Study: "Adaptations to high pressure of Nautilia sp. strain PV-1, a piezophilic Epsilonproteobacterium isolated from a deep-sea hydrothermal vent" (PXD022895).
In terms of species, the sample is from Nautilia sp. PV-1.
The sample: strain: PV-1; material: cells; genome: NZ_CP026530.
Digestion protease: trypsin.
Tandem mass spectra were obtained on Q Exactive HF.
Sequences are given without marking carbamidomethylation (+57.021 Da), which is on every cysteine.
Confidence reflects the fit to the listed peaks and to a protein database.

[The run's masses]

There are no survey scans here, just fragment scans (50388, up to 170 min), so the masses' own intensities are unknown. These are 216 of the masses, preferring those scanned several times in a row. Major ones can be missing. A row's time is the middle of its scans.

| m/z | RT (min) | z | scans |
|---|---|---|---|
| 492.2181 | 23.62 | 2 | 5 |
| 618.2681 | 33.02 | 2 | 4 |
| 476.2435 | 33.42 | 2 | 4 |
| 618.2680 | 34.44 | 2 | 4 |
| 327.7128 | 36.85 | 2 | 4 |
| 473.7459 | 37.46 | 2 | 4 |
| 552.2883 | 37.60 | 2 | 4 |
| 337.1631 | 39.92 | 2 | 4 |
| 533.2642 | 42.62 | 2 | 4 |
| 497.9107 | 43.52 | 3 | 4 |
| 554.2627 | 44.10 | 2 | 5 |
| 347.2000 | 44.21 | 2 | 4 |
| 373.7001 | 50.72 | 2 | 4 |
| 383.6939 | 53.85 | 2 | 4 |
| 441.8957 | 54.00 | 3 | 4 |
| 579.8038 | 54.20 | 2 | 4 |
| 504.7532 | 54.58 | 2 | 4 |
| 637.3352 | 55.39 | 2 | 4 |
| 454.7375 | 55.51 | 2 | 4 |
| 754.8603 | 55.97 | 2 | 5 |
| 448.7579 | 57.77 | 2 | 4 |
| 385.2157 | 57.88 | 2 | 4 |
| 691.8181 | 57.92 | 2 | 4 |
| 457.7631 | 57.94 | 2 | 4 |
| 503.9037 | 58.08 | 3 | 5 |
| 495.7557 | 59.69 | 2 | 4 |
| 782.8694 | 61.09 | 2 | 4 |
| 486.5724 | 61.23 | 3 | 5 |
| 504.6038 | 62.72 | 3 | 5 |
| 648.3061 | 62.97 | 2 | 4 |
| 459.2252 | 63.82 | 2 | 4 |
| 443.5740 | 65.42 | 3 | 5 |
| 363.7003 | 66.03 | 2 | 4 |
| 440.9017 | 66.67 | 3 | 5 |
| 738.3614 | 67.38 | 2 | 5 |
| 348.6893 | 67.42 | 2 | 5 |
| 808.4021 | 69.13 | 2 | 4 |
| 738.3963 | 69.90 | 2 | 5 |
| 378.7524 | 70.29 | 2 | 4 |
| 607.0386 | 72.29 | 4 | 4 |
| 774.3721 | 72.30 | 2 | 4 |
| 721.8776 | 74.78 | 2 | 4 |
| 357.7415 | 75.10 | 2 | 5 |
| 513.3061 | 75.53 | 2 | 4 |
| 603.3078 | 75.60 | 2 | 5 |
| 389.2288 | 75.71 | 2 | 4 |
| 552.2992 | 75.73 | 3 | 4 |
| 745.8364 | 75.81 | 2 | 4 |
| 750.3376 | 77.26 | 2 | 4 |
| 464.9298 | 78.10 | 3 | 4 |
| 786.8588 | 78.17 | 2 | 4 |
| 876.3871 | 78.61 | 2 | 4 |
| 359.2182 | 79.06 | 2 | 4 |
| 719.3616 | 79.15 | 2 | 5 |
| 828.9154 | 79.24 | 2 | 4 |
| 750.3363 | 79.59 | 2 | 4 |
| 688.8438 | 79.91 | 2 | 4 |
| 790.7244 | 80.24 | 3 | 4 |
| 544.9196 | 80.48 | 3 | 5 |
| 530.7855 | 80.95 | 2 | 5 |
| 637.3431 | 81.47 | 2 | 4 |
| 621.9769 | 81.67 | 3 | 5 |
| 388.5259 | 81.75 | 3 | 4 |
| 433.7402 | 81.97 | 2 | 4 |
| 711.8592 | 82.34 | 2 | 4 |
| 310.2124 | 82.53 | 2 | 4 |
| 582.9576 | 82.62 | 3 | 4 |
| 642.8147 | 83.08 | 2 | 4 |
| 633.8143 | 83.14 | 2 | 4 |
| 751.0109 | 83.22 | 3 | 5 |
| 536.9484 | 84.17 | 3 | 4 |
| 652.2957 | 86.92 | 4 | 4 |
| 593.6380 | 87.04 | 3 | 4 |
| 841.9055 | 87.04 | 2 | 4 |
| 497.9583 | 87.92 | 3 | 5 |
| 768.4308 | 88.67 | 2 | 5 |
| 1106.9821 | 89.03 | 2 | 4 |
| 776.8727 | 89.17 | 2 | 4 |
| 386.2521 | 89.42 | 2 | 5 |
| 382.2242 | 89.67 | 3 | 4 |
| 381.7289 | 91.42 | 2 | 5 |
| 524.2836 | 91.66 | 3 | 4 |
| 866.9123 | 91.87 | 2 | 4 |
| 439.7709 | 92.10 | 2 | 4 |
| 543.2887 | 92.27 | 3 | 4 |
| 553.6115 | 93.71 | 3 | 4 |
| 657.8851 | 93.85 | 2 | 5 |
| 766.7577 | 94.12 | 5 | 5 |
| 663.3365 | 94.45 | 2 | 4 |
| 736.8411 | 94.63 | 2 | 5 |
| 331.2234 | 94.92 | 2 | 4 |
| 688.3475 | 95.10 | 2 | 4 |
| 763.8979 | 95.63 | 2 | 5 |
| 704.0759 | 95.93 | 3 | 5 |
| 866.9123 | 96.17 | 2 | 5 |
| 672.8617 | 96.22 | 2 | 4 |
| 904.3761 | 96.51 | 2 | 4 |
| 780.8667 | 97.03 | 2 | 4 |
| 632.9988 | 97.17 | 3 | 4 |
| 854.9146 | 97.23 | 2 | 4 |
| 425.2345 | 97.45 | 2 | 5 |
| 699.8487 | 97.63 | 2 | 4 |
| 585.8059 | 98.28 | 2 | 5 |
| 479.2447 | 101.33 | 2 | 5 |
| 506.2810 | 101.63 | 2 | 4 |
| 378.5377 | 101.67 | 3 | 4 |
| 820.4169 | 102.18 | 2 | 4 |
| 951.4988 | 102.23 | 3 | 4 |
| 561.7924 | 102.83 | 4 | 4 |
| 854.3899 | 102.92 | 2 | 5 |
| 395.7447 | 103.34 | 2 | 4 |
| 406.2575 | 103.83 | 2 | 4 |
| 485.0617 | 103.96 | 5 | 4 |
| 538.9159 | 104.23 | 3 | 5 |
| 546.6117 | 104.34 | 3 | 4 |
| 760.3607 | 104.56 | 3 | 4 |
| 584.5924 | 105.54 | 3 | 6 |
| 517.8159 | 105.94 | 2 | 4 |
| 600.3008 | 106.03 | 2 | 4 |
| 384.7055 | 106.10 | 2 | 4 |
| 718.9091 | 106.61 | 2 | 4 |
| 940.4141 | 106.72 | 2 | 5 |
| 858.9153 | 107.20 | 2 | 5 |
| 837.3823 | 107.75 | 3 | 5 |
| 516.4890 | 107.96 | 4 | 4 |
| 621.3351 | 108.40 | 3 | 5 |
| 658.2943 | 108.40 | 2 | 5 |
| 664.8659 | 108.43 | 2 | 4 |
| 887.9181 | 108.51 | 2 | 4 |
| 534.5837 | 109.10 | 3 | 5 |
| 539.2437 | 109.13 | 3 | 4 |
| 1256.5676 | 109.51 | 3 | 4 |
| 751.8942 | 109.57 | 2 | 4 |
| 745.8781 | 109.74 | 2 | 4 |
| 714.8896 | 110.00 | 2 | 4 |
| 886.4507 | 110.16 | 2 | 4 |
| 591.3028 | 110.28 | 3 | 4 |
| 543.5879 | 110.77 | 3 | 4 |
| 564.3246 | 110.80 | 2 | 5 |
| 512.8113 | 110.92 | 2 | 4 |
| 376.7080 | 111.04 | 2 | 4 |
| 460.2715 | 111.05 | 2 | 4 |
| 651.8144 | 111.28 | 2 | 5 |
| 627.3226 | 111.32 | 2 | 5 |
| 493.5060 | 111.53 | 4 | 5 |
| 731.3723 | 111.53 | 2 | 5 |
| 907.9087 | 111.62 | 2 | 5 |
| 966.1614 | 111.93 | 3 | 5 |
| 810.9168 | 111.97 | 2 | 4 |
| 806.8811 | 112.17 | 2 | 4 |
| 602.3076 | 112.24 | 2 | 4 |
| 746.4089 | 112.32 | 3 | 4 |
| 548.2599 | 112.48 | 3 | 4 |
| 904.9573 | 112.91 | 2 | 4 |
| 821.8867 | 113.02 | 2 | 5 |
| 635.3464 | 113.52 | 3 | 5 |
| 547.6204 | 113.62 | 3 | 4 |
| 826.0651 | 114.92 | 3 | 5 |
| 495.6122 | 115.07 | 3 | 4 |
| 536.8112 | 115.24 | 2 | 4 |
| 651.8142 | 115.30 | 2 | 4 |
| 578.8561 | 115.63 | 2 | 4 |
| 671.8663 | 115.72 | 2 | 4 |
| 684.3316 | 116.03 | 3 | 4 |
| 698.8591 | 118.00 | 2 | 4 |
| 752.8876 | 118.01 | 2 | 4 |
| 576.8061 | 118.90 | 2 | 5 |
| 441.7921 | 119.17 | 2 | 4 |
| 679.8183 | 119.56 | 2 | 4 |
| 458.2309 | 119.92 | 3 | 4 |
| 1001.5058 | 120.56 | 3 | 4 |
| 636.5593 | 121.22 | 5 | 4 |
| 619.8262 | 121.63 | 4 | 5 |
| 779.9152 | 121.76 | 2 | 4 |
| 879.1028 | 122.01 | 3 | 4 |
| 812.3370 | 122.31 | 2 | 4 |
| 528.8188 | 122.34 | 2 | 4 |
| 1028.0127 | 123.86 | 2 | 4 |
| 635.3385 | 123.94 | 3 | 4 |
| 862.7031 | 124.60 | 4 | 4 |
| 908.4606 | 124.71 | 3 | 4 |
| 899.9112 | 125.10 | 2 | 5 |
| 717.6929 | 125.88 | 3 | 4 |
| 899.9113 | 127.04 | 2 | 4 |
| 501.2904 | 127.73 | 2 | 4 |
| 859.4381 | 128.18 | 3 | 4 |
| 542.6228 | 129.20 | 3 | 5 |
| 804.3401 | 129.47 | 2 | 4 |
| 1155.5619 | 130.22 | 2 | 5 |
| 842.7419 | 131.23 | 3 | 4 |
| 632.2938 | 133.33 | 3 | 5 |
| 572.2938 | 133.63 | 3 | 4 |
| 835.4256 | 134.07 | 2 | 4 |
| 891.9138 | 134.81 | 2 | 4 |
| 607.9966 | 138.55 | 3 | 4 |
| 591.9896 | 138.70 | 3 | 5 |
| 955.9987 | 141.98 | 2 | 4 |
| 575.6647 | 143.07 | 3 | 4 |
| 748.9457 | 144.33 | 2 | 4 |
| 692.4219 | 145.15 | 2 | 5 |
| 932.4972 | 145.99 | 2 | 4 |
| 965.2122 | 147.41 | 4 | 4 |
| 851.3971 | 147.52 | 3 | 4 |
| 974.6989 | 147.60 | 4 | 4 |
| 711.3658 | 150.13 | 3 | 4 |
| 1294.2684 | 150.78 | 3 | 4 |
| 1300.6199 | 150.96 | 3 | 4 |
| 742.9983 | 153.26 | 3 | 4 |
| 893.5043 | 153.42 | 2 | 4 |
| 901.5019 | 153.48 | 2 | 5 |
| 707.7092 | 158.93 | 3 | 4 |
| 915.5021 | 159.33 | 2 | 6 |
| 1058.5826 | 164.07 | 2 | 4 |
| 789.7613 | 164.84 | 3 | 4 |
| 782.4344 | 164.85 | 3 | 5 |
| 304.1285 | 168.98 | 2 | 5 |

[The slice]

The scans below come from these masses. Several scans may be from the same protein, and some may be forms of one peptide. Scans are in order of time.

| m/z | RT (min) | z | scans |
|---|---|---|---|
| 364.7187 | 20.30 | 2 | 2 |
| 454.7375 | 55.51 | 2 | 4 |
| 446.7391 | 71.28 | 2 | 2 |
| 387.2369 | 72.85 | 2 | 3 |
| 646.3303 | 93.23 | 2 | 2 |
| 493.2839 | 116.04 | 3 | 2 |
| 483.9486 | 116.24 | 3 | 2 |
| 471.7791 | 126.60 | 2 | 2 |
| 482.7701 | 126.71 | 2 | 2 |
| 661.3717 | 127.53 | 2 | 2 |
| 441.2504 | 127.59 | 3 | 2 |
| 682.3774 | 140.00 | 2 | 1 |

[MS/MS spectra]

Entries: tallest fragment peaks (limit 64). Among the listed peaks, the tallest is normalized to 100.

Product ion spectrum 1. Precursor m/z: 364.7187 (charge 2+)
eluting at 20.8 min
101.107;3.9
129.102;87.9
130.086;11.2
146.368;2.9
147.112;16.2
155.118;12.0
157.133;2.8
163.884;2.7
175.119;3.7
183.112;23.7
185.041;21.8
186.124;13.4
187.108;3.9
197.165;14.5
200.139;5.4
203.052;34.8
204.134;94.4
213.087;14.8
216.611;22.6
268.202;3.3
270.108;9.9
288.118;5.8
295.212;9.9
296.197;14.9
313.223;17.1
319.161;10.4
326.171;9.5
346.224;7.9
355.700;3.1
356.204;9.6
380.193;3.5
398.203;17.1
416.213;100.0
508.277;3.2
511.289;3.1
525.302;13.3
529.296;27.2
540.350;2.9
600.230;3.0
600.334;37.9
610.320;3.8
Shortlist:
1) KALPN[+0.9840]GK 0.99
Protein: Large ribosomal subunit protein uL14 (rplN, B9L6M3, Nautilia profundicola)
Matched peaks: y4 416.213, y2 204.134, y1-18 129.102, y6 600.334, y5 529.296, b2-17 183.112, b3 313.223, y4-18 398.203, y1 147.112, b3-17 296.197, internal PN[+0.9840] 213.087, y2-18 186.124, b5 525.302, y1-17 130.086, y3 319.161, b3-18 295.212, internal PN[+0.9840]G 270.108, precursor-17(2+) 356.204, internal LPN[+0.9840] 326.171, b2 200.139, a1 101.107, y2-17 187.108, b5-17 508.277

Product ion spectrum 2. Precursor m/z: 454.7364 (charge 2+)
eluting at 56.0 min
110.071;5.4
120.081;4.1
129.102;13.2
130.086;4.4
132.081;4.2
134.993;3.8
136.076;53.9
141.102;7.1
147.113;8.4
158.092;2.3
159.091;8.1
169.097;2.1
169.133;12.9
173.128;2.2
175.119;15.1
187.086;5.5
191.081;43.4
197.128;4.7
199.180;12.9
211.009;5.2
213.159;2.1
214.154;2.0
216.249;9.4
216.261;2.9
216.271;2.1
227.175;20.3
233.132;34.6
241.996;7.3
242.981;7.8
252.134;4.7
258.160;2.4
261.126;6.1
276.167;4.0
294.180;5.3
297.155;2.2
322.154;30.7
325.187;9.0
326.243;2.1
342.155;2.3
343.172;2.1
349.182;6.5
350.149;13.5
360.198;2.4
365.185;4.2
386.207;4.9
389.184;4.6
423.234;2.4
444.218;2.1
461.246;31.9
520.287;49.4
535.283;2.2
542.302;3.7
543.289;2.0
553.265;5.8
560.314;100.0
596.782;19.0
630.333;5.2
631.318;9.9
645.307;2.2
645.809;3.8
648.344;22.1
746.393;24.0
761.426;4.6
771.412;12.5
Shortlist:
1) M[+15.9949]IQPFTR 0.99
Protein: Large ribosomal subunit protein uL14 (rplN, B9L6M3, Nautilia profundicola)
Matched peaks: y4 520.287, a2 233.132, y5 648.344, y1 175.119, y5-17 631.318, b3-64 325.187, b2 261.126, y5-18 630.333, y4-17(2+) 252.134, b2-64 197.128, b3 389.184, y6 761.426, immonium F 120.081, y2 276.167, y3 423.234, y1-17 158.092

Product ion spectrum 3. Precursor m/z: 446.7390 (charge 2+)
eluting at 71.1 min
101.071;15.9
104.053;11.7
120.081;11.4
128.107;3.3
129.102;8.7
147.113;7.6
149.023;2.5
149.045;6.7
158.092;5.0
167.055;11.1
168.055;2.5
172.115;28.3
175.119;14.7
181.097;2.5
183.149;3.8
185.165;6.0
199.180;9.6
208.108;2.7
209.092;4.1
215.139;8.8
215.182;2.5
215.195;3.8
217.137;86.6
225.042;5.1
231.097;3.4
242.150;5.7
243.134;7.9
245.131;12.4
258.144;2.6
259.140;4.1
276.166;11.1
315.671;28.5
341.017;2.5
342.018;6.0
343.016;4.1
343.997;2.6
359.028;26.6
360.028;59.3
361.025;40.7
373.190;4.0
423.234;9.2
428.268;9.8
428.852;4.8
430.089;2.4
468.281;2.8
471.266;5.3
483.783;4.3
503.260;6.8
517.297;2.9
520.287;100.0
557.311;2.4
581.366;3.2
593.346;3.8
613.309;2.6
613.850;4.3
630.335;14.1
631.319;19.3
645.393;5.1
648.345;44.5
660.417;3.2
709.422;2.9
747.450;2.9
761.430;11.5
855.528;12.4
Compared with scan 2, this peptide measures about 15.99 Da lighter. The peaks in common include that scan's y1, y2, y3, y4, y5 and y6. Shifted by that mass: that scan's b2 to 245.131, b3 to 373.190.
Shortlist:
1) MIQPFTR 0.99
Protein: Large ribosomal subunit protein uL14 (rplN, B9L6M3, Nautilia profundicola)
Matched peaks: y4 520.287, a2 217.137, y5 648.345, y5-18(2+) 315.671, y5-17 631.319, immonium Q 101.071, y1 175.119, y5-18 630.335, b2 245.131, immonium M 104.053, y6 761.430, immonium F 120.081, y2 276.166, y3 423.234, y4-17 503.260, internal IQ 242.150, y1-17 158.092, y2-17 259.140, b3 373.190

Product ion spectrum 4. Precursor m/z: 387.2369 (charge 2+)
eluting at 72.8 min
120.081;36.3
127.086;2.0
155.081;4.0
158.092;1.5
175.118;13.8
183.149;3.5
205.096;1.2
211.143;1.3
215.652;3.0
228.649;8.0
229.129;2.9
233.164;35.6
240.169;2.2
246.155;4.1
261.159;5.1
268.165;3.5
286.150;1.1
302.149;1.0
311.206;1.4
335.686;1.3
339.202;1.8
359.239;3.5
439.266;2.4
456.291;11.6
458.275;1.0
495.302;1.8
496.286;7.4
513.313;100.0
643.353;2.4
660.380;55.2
Shortlist:
1) IFGPIAR 0.99
Protein: Large ribosomal subunit protein uL14 (rplN, B9L6M3, Nautilia profundicola)
Matched peaks: y5 513.313, y6 660.380, immonium F 120.081, a2 233.164, y1 175.118, y4 456.291, y4(2+) 228.649, y5-17 496.286, b2 261.159, y2 246.155, internal GP 155.081, y3 359.239, internal PI-28 183.149, internal GPI 268.165, y2-17 229.129, y6-17 643.353, y4-17 439.266, internal GP-28 127.086, internal GPIA 339.202, y1-17 158.092, internal PI 211.143, internal FG 205.096, internal FGP 302.149

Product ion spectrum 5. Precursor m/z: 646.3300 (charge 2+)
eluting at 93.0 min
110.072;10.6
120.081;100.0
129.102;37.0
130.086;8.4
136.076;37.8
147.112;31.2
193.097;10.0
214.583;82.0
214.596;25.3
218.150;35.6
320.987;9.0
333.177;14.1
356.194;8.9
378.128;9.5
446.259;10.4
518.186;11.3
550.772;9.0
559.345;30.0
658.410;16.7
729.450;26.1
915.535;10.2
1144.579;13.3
Shortlist:
1) FDDNAAVIIDAK 0.99
Protein: Large ribosomal subunit protein uL14 (rplN, B9L6M3, Nautilia profundicola)
Matched peaks: immonium F 120.081, y1-18 129.102, y2 218.150, y1 147.112, y5 559.345, y7 729.450, y6 658.410, y3 333.177, y11 1144.579, y4 446.259, b3 378.128, internal NAAV 356.194, y1-17 130.086

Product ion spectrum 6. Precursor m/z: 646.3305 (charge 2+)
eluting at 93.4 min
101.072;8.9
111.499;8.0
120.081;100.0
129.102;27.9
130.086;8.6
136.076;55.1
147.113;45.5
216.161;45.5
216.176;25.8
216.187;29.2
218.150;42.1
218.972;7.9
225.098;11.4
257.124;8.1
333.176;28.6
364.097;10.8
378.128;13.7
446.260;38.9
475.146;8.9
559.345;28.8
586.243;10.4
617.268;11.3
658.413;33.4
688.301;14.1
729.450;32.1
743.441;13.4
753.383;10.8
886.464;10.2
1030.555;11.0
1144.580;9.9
The same precursor as scan 5 and at about the same time. The peaks in common include scan 5's y1, y2, y3, y4, y5, y6, y7 and y11.
Shortlist:
1) FDDNAAVIIDAK 0.99
Protein: Large ribosomal subunit protein uL14 (rplN, B9L6M3, Nautilia profundicola)
Matched peaks: immonium F 120.081, y1 147.113, y2 218.150, y4 446.260, y6 658.413, y7 729.450, y5 559.345, y3 333.176, y1-18 129.102, b3 378.128, y11 1144.580, b4-17 475.146, y1-17 130.086, internal NAA 257.124

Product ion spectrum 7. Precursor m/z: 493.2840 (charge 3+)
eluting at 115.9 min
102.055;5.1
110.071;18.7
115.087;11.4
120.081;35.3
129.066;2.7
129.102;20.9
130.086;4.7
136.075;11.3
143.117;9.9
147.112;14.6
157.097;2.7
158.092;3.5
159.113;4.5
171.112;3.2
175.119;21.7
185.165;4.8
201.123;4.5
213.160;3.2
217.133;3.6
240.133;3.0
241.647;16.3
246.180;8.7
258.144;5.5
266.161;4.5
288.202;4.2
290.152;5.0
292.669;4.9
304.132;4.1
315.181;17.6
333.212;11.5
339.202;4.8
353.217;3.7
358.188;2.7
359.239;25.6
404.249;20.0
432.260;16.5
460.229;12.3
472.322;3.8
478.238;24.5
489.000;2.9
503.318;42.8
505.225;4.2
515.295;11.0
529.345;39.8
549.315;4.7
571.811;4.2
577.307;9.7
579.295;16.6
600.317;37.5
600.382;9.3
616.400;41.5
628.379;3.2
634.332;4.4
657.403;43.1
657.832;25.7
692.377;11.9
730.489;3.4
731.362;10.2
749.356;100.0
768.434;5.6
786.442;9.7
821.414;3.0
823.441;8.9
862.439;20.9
Shortlist:
1) RYASVGDIIVASVK 0.99
Protein: Large ribosomal subunit protein uL14 (rplN, B9L6M3, Nautilia profundicola)
Matched peaks: b7 749.356, y5 503.318, y6 616.400, b4 478.238, y1-18 129.102, b8 862.439, y4 404.249, y1 147.112, b4-18 460.229, y3 333.212, immonium Y 136.075, b5 577.307, y2 246.180, internal ASV 258.144, a5 549.315, y1-17 130.086, b6 634.332, internal ASV-18 240.133
Apparently also in the isolation window: KFGVM[+15.9949]IEGAGLALR (3+), giving y1 175.119, y2 288.202, y3 359.239, b4 432.260, y4 472.322, y5 529.345, b5 579.295, y6 600.382, y7 657.403, b6 692.377, y8 786.442

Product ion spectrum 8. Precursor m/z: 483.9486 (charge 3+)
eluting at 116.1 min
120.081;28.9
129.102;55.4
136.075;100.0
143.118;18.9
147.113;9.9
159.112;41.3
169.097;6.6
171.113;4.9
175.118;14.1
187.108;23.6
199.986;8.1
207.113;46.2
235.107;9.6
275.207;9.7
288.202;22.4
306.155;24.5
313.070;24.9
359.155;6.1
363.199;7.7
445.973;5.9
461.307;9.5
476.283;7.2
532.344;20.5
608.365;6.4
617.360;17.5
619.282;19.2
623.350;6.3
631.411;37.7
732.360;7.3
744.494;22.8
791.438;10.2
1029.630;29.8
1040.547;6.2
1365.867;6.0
Shortlist:
1) YASVGDIIVASVKK 0.99
Protein: Large ribosomal subunit protein uL14 (rplN, B9L6M3, Nautilia profundicola)
Matched peaks: immonium Y 136.075, y1-18 129.102, a2 207.113, internal SV-28 159.112, y6 631.411, y10 1029.630, internal SV 187.108, y7 744.494, y5 532.344, internal VA-28 143.118, y1 147.113, y2 275.207, b2 235.107, y4 461.307, internal SV-18 169.097, y12(2+) 608.365, internal SVGD 359.155, internal VA 171.113

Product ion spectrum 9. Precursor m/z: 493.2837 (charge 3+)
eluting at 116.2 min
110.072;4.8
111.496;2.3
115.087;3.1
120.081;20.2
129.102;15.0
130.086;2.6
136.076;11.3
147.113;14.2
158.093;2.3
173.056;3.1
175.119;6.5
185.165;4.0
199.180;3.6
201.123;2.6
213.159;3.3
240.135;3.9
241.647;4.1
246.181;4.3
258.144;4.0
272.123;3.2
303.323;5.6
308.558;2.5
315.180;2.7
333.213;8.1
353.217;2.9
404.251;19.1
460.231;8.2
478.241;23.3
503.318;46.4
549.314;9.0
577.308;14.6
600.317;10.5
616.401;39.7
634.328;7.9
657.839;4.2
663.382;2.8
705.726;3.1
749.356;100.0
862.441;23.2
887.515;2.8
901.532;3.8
Same precursor as scan 7 and at about the same time. The peaks in common include scan 7's b7, b8, y1, y2, y3, y4, y5 and y6.
Shortlist:
1) RYASVGDIIVASVK 0.99
Protein: Large ribosomal subunit protein uL14 (rplN, B9L6M3, Nautilia profundicola)
Matched peaks: b7 749.356, y5 503.318, y6 616.401, b4 478.241, b8 862.441, y4 404.251, y1-18 129.102, b5 577.308, y1 147.113, immonium Y 136.076, a5 549.314, b4-18 460.231, y3 333.213, b6 634.328, y2 246.181, internal IV-28 185.165, internal ASV 258.144, internal ASV-18 240.135, y9 901.532, internal IV 213.159, internal VGD 272.123, internal GD 173.056, y1-17 130.086

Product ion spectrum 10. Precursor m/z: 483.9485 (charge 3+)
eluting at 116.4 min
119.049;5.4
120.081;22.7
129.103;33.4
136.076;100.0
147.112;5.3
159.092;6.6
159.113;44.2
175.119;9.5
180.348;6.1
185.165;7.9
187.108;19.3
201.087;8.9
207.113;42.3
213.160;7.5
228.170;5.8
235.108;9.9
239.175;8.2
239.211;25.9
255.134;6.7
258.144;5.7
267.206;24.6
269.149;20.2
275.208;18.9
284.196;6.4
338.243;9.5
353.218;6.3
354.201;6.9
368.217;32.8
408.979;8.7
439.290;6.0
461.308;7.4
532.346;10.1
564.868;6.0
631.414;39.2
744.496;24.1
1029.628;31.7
Same precursor as scan 8 and at about the same time. Shared peaks include scan 8's b2, y1, y2, y4, y5, y6, y7 and y10.
Shortlist:
1) YASVGDIIVASVKK 0.99
Protein: Large ribosomal subunit protein uL14 (rplN, B9L6M3, Nautilia profundicola)
Matched peaks: immonium Y 136.076, internal SV-28 159.113, a2 207.113, y6 631.414, y1-18 129.103, y10 1029.628, y7 744.496, internal SV 187.108, y2 275.208, y5 532.346, b2 235.108, internal IV-28 185.165, internal IV 213.160, y4 461.308, internal IVA 284.196, internal VK 228.170, internal ASV 258.144, y1 147.112

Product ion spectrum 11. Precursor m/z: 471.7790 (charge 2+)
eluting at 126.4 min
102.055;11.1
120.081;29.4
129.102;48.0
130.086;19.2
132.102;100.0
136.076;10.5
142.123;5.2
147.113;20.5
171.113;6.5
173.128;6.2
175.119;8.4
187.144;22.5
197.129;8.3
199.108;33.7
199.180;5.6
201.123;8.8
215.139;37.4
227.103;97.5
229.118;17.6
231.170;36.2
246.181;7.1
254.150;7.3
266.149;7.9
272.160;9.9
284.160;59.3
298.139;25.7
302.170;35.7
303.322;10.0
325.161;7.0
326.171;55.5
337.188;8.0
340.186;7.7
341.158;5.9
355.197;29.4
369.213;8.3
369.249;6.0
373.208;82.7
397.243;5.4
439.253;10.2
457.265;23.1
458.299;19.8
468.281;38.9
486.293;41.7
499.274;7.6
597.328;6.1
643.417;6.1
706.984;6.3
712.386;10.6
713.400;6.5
Shortlist:
1) ITSLAPEVL 0.95
Protein: Large ribosomal subunit protein uL14 (rplN, B9L6M3, Nautilia profundicola)
Matched peaks: y1 132.102, internal TSLA 373.208, b3-18 284.160, internal PEV 326.171, b5 486.293, b5-18 468.281, b2 215.139, y2 231.170, b3 302.170, internal APE 298.139, y4 457.265, a2 187.144, a5 458.299, immonium E 102.055, b7 712.386, y4-18 439.253, internal SLA 272.160, internal SLAP 369.213, b2-18 197.129, internal SLA-18 254.150, b4-18 397.243

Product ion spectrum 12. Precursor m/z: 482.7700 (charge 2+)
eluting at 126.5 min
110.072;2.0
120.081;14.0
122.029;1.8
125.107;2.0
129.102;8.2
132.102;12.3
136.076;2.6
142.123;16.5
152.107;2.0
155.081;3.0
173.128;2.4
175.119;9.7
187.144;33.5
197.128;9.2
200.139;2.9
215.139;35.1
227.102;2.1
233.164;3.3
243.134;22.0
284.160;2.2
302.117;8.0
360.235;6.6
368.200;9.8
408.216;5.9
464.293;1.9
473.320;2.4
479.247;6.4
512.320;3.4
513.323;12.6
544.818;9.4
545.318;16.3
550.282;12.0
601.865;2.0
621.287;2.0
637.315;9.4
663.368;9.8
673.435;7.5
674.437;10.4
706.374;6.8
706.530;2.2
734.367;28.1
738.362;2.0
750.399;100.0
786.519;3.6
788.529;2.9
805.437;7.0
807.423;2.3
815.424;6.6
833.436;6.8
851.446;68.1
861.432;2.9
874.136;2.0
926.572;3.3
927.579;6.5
Against scan 11, the neutral mass is about 21.98 Da heavier. Shared peaks include scan 11's b2 and y1. Moved by the same mass: that scan's b7 to 734.367, y4 to 479.247.
Shortlist:
1) ITSLAPEVL plus a sodium ion in place of a proton (+21.982 Da), site not determined 0.90
Protein: Large ribosomal subunit protein uL14 (rplN, B9L6M3, Nautilia profundicola)
Matched peaks: y7 750.399, y8 851.446, b2 215.139, a2 187.144, b7 734.367, y1 132.102, y5 550.282, y6 663.368, b2-18 197.128, a8 805.437, a7 706.374, b8 833.436, b8-18 815.424, y4 479.247, b3-18 284.160

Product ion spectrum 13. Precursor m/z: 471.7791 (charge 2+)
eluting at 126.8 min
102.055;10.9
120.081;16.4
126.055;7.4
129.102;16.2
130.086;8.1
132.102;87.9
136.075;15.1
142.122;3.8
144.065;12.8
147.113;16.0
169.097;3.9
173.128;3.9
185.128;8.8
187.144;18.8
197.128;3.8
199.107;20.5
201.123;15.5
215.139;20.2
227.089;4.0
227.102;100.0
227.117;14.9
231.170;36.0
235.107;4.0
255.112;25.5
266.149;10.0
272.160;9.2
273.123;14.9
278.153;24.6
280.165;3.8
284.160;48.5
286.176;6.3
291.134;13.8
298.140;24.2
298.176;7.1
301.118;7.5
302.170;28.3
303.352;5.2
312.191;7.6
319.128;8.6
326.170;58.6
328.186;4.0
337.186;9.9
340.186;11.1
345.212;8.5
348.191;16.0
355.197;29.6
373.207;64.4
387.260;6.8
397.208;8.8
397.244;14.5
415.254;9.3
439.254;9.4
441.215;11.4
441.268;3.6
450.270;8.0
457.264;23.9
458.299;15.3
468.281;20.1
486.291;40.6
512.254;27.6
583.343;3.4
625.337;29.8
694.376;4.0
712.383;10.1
Same precursor as scan 11 and at about the same time. Recurring here: scan 11's b2, b3, b5, b7, y1, y2 and y4.
Shortlist:
1) ITSLAPEVL 0.99
Protein: Large ribosomal subunit protein uL14 (rplN, B9L6M3, Nautilia profundicola)
Matched peaks: y1 132.102, internal TSLA 373.207, internal PEV 326.170, b3-18 284.160, b5 486.291, y2 231.170, b3 302.170, internal APE 298.140, y4 457.264, b2 215.139, b5-18 468.281, a2 187.144, a5 458.299, b4-18 397.244, immonium E 102.055, b7 712.383, y4-18 439.254, b4 415.254, internal SLA 272.160, internal APEV 397.208, a4 387.260, b7-18 694.376, b2-18 197.128, b6 583.343

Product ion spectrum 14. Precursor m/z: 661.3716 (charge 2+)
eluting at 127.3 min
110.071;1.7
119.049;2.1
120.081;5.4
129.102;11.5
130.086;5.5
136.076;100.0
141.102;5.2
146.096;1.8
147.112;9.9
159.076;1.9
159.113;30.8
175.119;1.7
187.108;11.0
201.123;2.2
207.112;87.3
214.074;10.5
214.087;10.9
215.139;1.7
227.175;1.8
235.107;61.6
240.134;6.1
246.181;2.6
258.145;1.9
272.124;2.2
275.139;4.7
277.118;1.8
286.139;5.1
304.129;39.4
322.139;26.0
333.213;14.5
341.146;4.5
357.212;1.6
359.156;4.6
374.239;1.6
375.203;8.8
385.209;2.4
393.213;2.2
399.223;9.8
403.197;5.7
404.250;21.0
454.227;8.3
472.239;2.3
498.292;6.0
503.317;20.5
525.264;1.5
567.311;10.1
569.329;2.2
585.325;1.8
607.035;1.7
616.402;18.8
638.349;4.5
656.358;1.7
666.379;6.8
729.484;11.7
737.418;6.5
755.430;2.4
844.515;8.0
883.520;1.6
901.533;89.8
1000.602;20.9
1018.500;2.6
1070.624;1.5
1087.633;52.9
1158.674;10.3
Relative to scan 10, the neutral mass is about 128.10 Da lighter. The peaks in common include scan 10's b2 and y1. Moved by the same mass: that scan's y4 to 333.213 (y3 here), y5 to 404.250 (y4 here), y6 to 503.317 (y5 here), y7 to 616.402 (y6 here), y10 to 901.533 (y9 here).
Shortlist:
1) YASVGDIIVASVK 0.99
Protein: Large ribosomal subunit protein uL14 (rplN, B9L6M3, Nautilia profundicola)
Matched peaks: immonium Y 136.076, y9 901.533, a2 207.112, b2 235.107, y11 1087.633, b3-18 304.129, internal SV-28 159.113, b3 322.139, y4 404.250, y10 1000.602, y5 503.317, y6 616.402, y3 333.213, y7 729.484, y1-18 129.102, internal SV 187.108, y12 1158.674, y1 147.112, internal GDII 399.223, y8 844.515, internal ASV-18 240.134, b4-18 403.197, y1-17 130.086, internal GDI 286.139, internal SVGD 359.156, y2 246.181, internal VGDI 385.209, internal VGD 272.124, internal ASV 258.145, internal AS 159.076, internal II 227.175, internal VASV 357.212, y9-18 883.520

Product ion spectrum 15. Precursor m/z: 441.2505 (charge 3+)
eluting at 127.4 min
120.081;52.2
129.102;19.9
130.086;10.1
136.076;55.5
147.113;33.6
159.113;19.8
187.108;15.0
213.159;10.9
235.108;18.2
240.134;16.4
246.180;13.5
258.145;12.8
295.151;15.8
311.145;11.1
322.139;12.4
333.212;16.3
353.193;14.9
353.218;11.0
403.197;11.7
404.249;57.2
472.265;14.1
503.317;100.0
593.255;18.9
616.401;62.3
Same neutral mass as scan 14, at another charge and at about the same time. Shared peaks include that scan's b2, b3, y1, y2, y3, y4, y5 and y6.
Shortlist:
1) YASVGDIIVASVK 0.99
Protein: Large ribosomal subunit protein uL14 (rplN, B9L6M3, Nautilia profundicola)
Matched peaks: y5 503.317, y6 616.401, y4 404.249, immonium Y 136.076, y1 147.113, y1-18 129.102, internal SV-28 159.113, b6 593.255, b2 235.108, internal ASV-18 240.134, y3 333.212, internal SV 187.108, y2 246.180, internal ASV 258.145, b3 322.139, b4-18 403.197, internal IV 213.159, y1-17 130.086

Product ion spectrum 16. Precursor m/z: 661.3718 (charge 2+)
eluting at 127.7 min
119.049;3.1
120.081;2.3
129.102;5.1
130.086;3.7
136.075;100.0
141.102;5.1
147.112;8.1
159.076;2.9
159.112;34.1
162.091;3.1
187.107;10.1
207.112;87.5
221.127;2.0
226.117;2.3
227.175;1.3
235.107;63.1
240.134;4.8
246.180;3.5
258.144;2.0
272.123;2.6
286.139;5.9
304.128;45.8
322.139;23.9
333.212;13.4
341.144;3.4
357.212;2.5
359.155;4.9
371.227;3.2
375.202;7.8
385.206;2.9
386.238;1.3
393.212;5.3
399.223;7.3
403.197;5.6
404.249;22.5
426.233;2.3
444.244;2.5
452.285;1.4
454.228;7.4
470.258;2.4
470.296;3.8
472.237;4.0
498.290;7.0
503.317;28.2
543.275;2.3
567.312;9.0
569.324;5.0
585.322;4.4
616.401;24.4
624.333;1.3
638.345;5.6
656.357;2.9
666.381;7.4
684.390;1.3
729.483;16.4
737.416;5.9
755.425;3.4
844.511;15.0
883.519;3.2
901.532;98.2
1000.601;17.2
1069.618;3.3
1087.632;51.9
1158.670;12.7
The same precursor as scan 14 and at about the same time. The peaks in common include that scan's y5, y6, y7, y8, y9, y10, y11 and y12.
Shortlist:
1) YASVGDIIVASVK 0.99
Protein: Large ribosomal subunit protein uL14 (rplN, B9L6M3, Nautilia profundicola)
Matched peaks: immonium Y 136.075, y9 901.532, a2 207.112, b2 235.107, y11 1087.632, b3-18 304.128, internal SV-28 159.112, y5 503.317, y6 616.401, b3 322.139, y4 404.249, y10 1000.601, y7 729.483, y8 844.511, y3 333.212, y12 1158.670, internal SV 187.107, y1 147.112, internal GDII 399.223, internal GDI 286.139, b4-18 403.197, y1-18 129.102, internal SVGD 359.155, internal ASV-18 240.134, y1-17 130.086, y2 246.180, y11-18 1069.618, y9-18 883.519, internal IVAS 371.227, internal VGDI 385.206, internal AS 159.076, internal VGD 272.123, internal VASV 357.212, internal ASV 258.144, y4-18 386.238, internal II 227.175

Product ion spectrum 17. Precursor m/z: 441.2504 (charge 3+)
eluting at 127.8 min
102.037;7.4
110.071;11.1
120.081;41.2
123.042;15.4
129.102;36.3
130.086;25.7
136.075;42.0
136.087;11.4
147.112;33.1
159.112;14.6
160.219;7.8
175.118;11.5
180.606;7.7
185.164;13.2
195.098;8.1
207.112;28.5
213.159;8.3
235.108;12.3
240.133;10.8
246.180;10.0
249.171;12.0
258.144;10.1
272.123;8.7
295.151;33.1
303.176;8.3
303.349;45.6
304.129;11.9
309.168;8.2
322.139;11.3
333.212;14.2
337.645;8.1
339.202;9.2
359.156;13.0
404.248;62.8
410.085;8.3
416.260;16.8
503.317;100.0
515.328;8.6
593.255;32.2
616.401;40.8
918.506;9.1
The same precursor as scan 15 and at about the same time. Shared peaks include scan 15's b3, b6, y1, y2, y3, y4, y5 and y6.
Shortlist:
1) YASVGDIIVASVK 0.99
Protein: Large ribosomal subunit protein uL14 (rplN, B9L6M3, Nautilia profundicola)
Matched peaks: y5 503.317, y4 404.248, immonium Y 136.075, y6 616.401, y1-18 129.102, y1 147.112, b6 593.255, a2 207.112, y1-17 130.086, y3 333.212, internal IV-28 185.164, internal SVGD 359.156, b2 235.108, b3-18 304.129, b3 322.139, internal ASV-18 240.133, internal ASV 258.144, y2 246.180, internal VGD 272.123, internal IV 213.159

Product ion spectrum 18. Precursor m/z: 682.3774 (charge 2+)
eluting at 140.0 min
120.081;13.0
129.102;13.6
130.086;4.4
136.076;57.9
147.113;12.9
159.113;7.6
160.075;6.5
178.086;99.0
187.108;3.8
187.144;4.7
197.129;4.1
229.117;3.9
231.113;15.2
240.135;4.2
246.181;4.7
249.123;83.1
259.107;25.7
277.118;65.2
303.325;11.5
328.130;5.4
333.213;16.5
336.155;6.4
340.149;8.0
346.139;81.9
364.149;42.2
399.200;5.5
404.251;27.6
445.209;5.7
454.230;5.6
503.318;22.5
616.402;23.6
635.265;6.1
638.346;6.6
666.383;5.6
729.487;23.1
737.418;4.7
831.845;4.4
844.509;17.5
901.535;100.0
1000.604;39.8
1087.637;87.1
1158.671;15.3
Relative to scan 15, this peptide measures about 42.01 Da heavier. Recurring here: that scan's y1, y2, y3, y4, y5 and y6. Moved by the same mass: that scan's b2 to 277.118, b3 to 364.149, b6 to 635.265.
Shortlist:
1) [+42.0106]-YASVGDIIVASVK 0.85
Protein: Large ribosomal subunit protein uL14 (rplN, B9L6M3, Nautilia profundicola)
Matched peaks: y9 901.535, a1 178.086, y11 1087.637, a2 249.123, b3-18 346.139, b2 277.118, immonium Y 136.076, b3 364.149, y10 1000.604, y4 404.251, b2-18 259.107, y6 616.402, y7 729.487, y5 503.318, y8 844.509, y3 333.213, y12 1158.671, y1-18 129.102, y1 147.113, internal SV-28 159.113, a3 336.155, b6 635.265, b4-18 445.209, y2 246.181, y1-17 130.086, internal DI 229.117, internal SV 187.108

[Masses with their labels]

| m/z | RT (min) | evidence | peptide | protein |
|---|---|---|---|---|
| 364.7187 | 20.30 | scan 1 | KALPN[+0.9840]GK | rplN |
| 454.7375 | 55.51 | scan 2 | M[+15.9949]IQPFTR | rplN |
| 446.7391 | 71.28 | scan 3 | MIQPFTR | rplN |
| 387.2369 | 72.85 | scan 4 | IFGPIAR | rplN |
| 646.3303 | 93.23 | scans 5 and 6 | FDDNAAVIIDAK | rplN |
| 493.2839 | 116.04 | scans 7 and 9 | RYASVGDIIVASVK | rplN |
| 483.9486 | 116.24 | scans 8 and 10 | YASVGDIIVASVKK | rplN |
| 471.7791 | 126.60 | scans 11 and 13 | ITSLAPEVL | rplN |
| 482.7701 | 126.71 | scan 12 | ITSLAPEVL, carrying a sodium ion in place of a proton (+21.982 Da) at an undetermined site | rplN |
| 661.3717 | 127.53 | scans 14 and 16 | YASVGDIIVASVK | rplN |
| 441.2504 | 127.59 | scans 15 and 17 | YASVGDIIVASVK | rplN |
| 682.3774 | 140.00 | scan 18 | [+42.0106]-YASVGDIIVASVK | rplN |

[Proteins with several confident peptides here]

- Scans 1, 2, 3, 4, 5, 6, 7, 8, 9, 10, 11, 12, 13, 14, 15, 16, 17 and 18: 8 peptides of Large ribosomal subunit protein uL14 (rplN, B9L6M3, Nautilia profundicola). These scans cover residues 1-7, 31-51, 79-90, 98-104 and 114-122 of its 122 residues.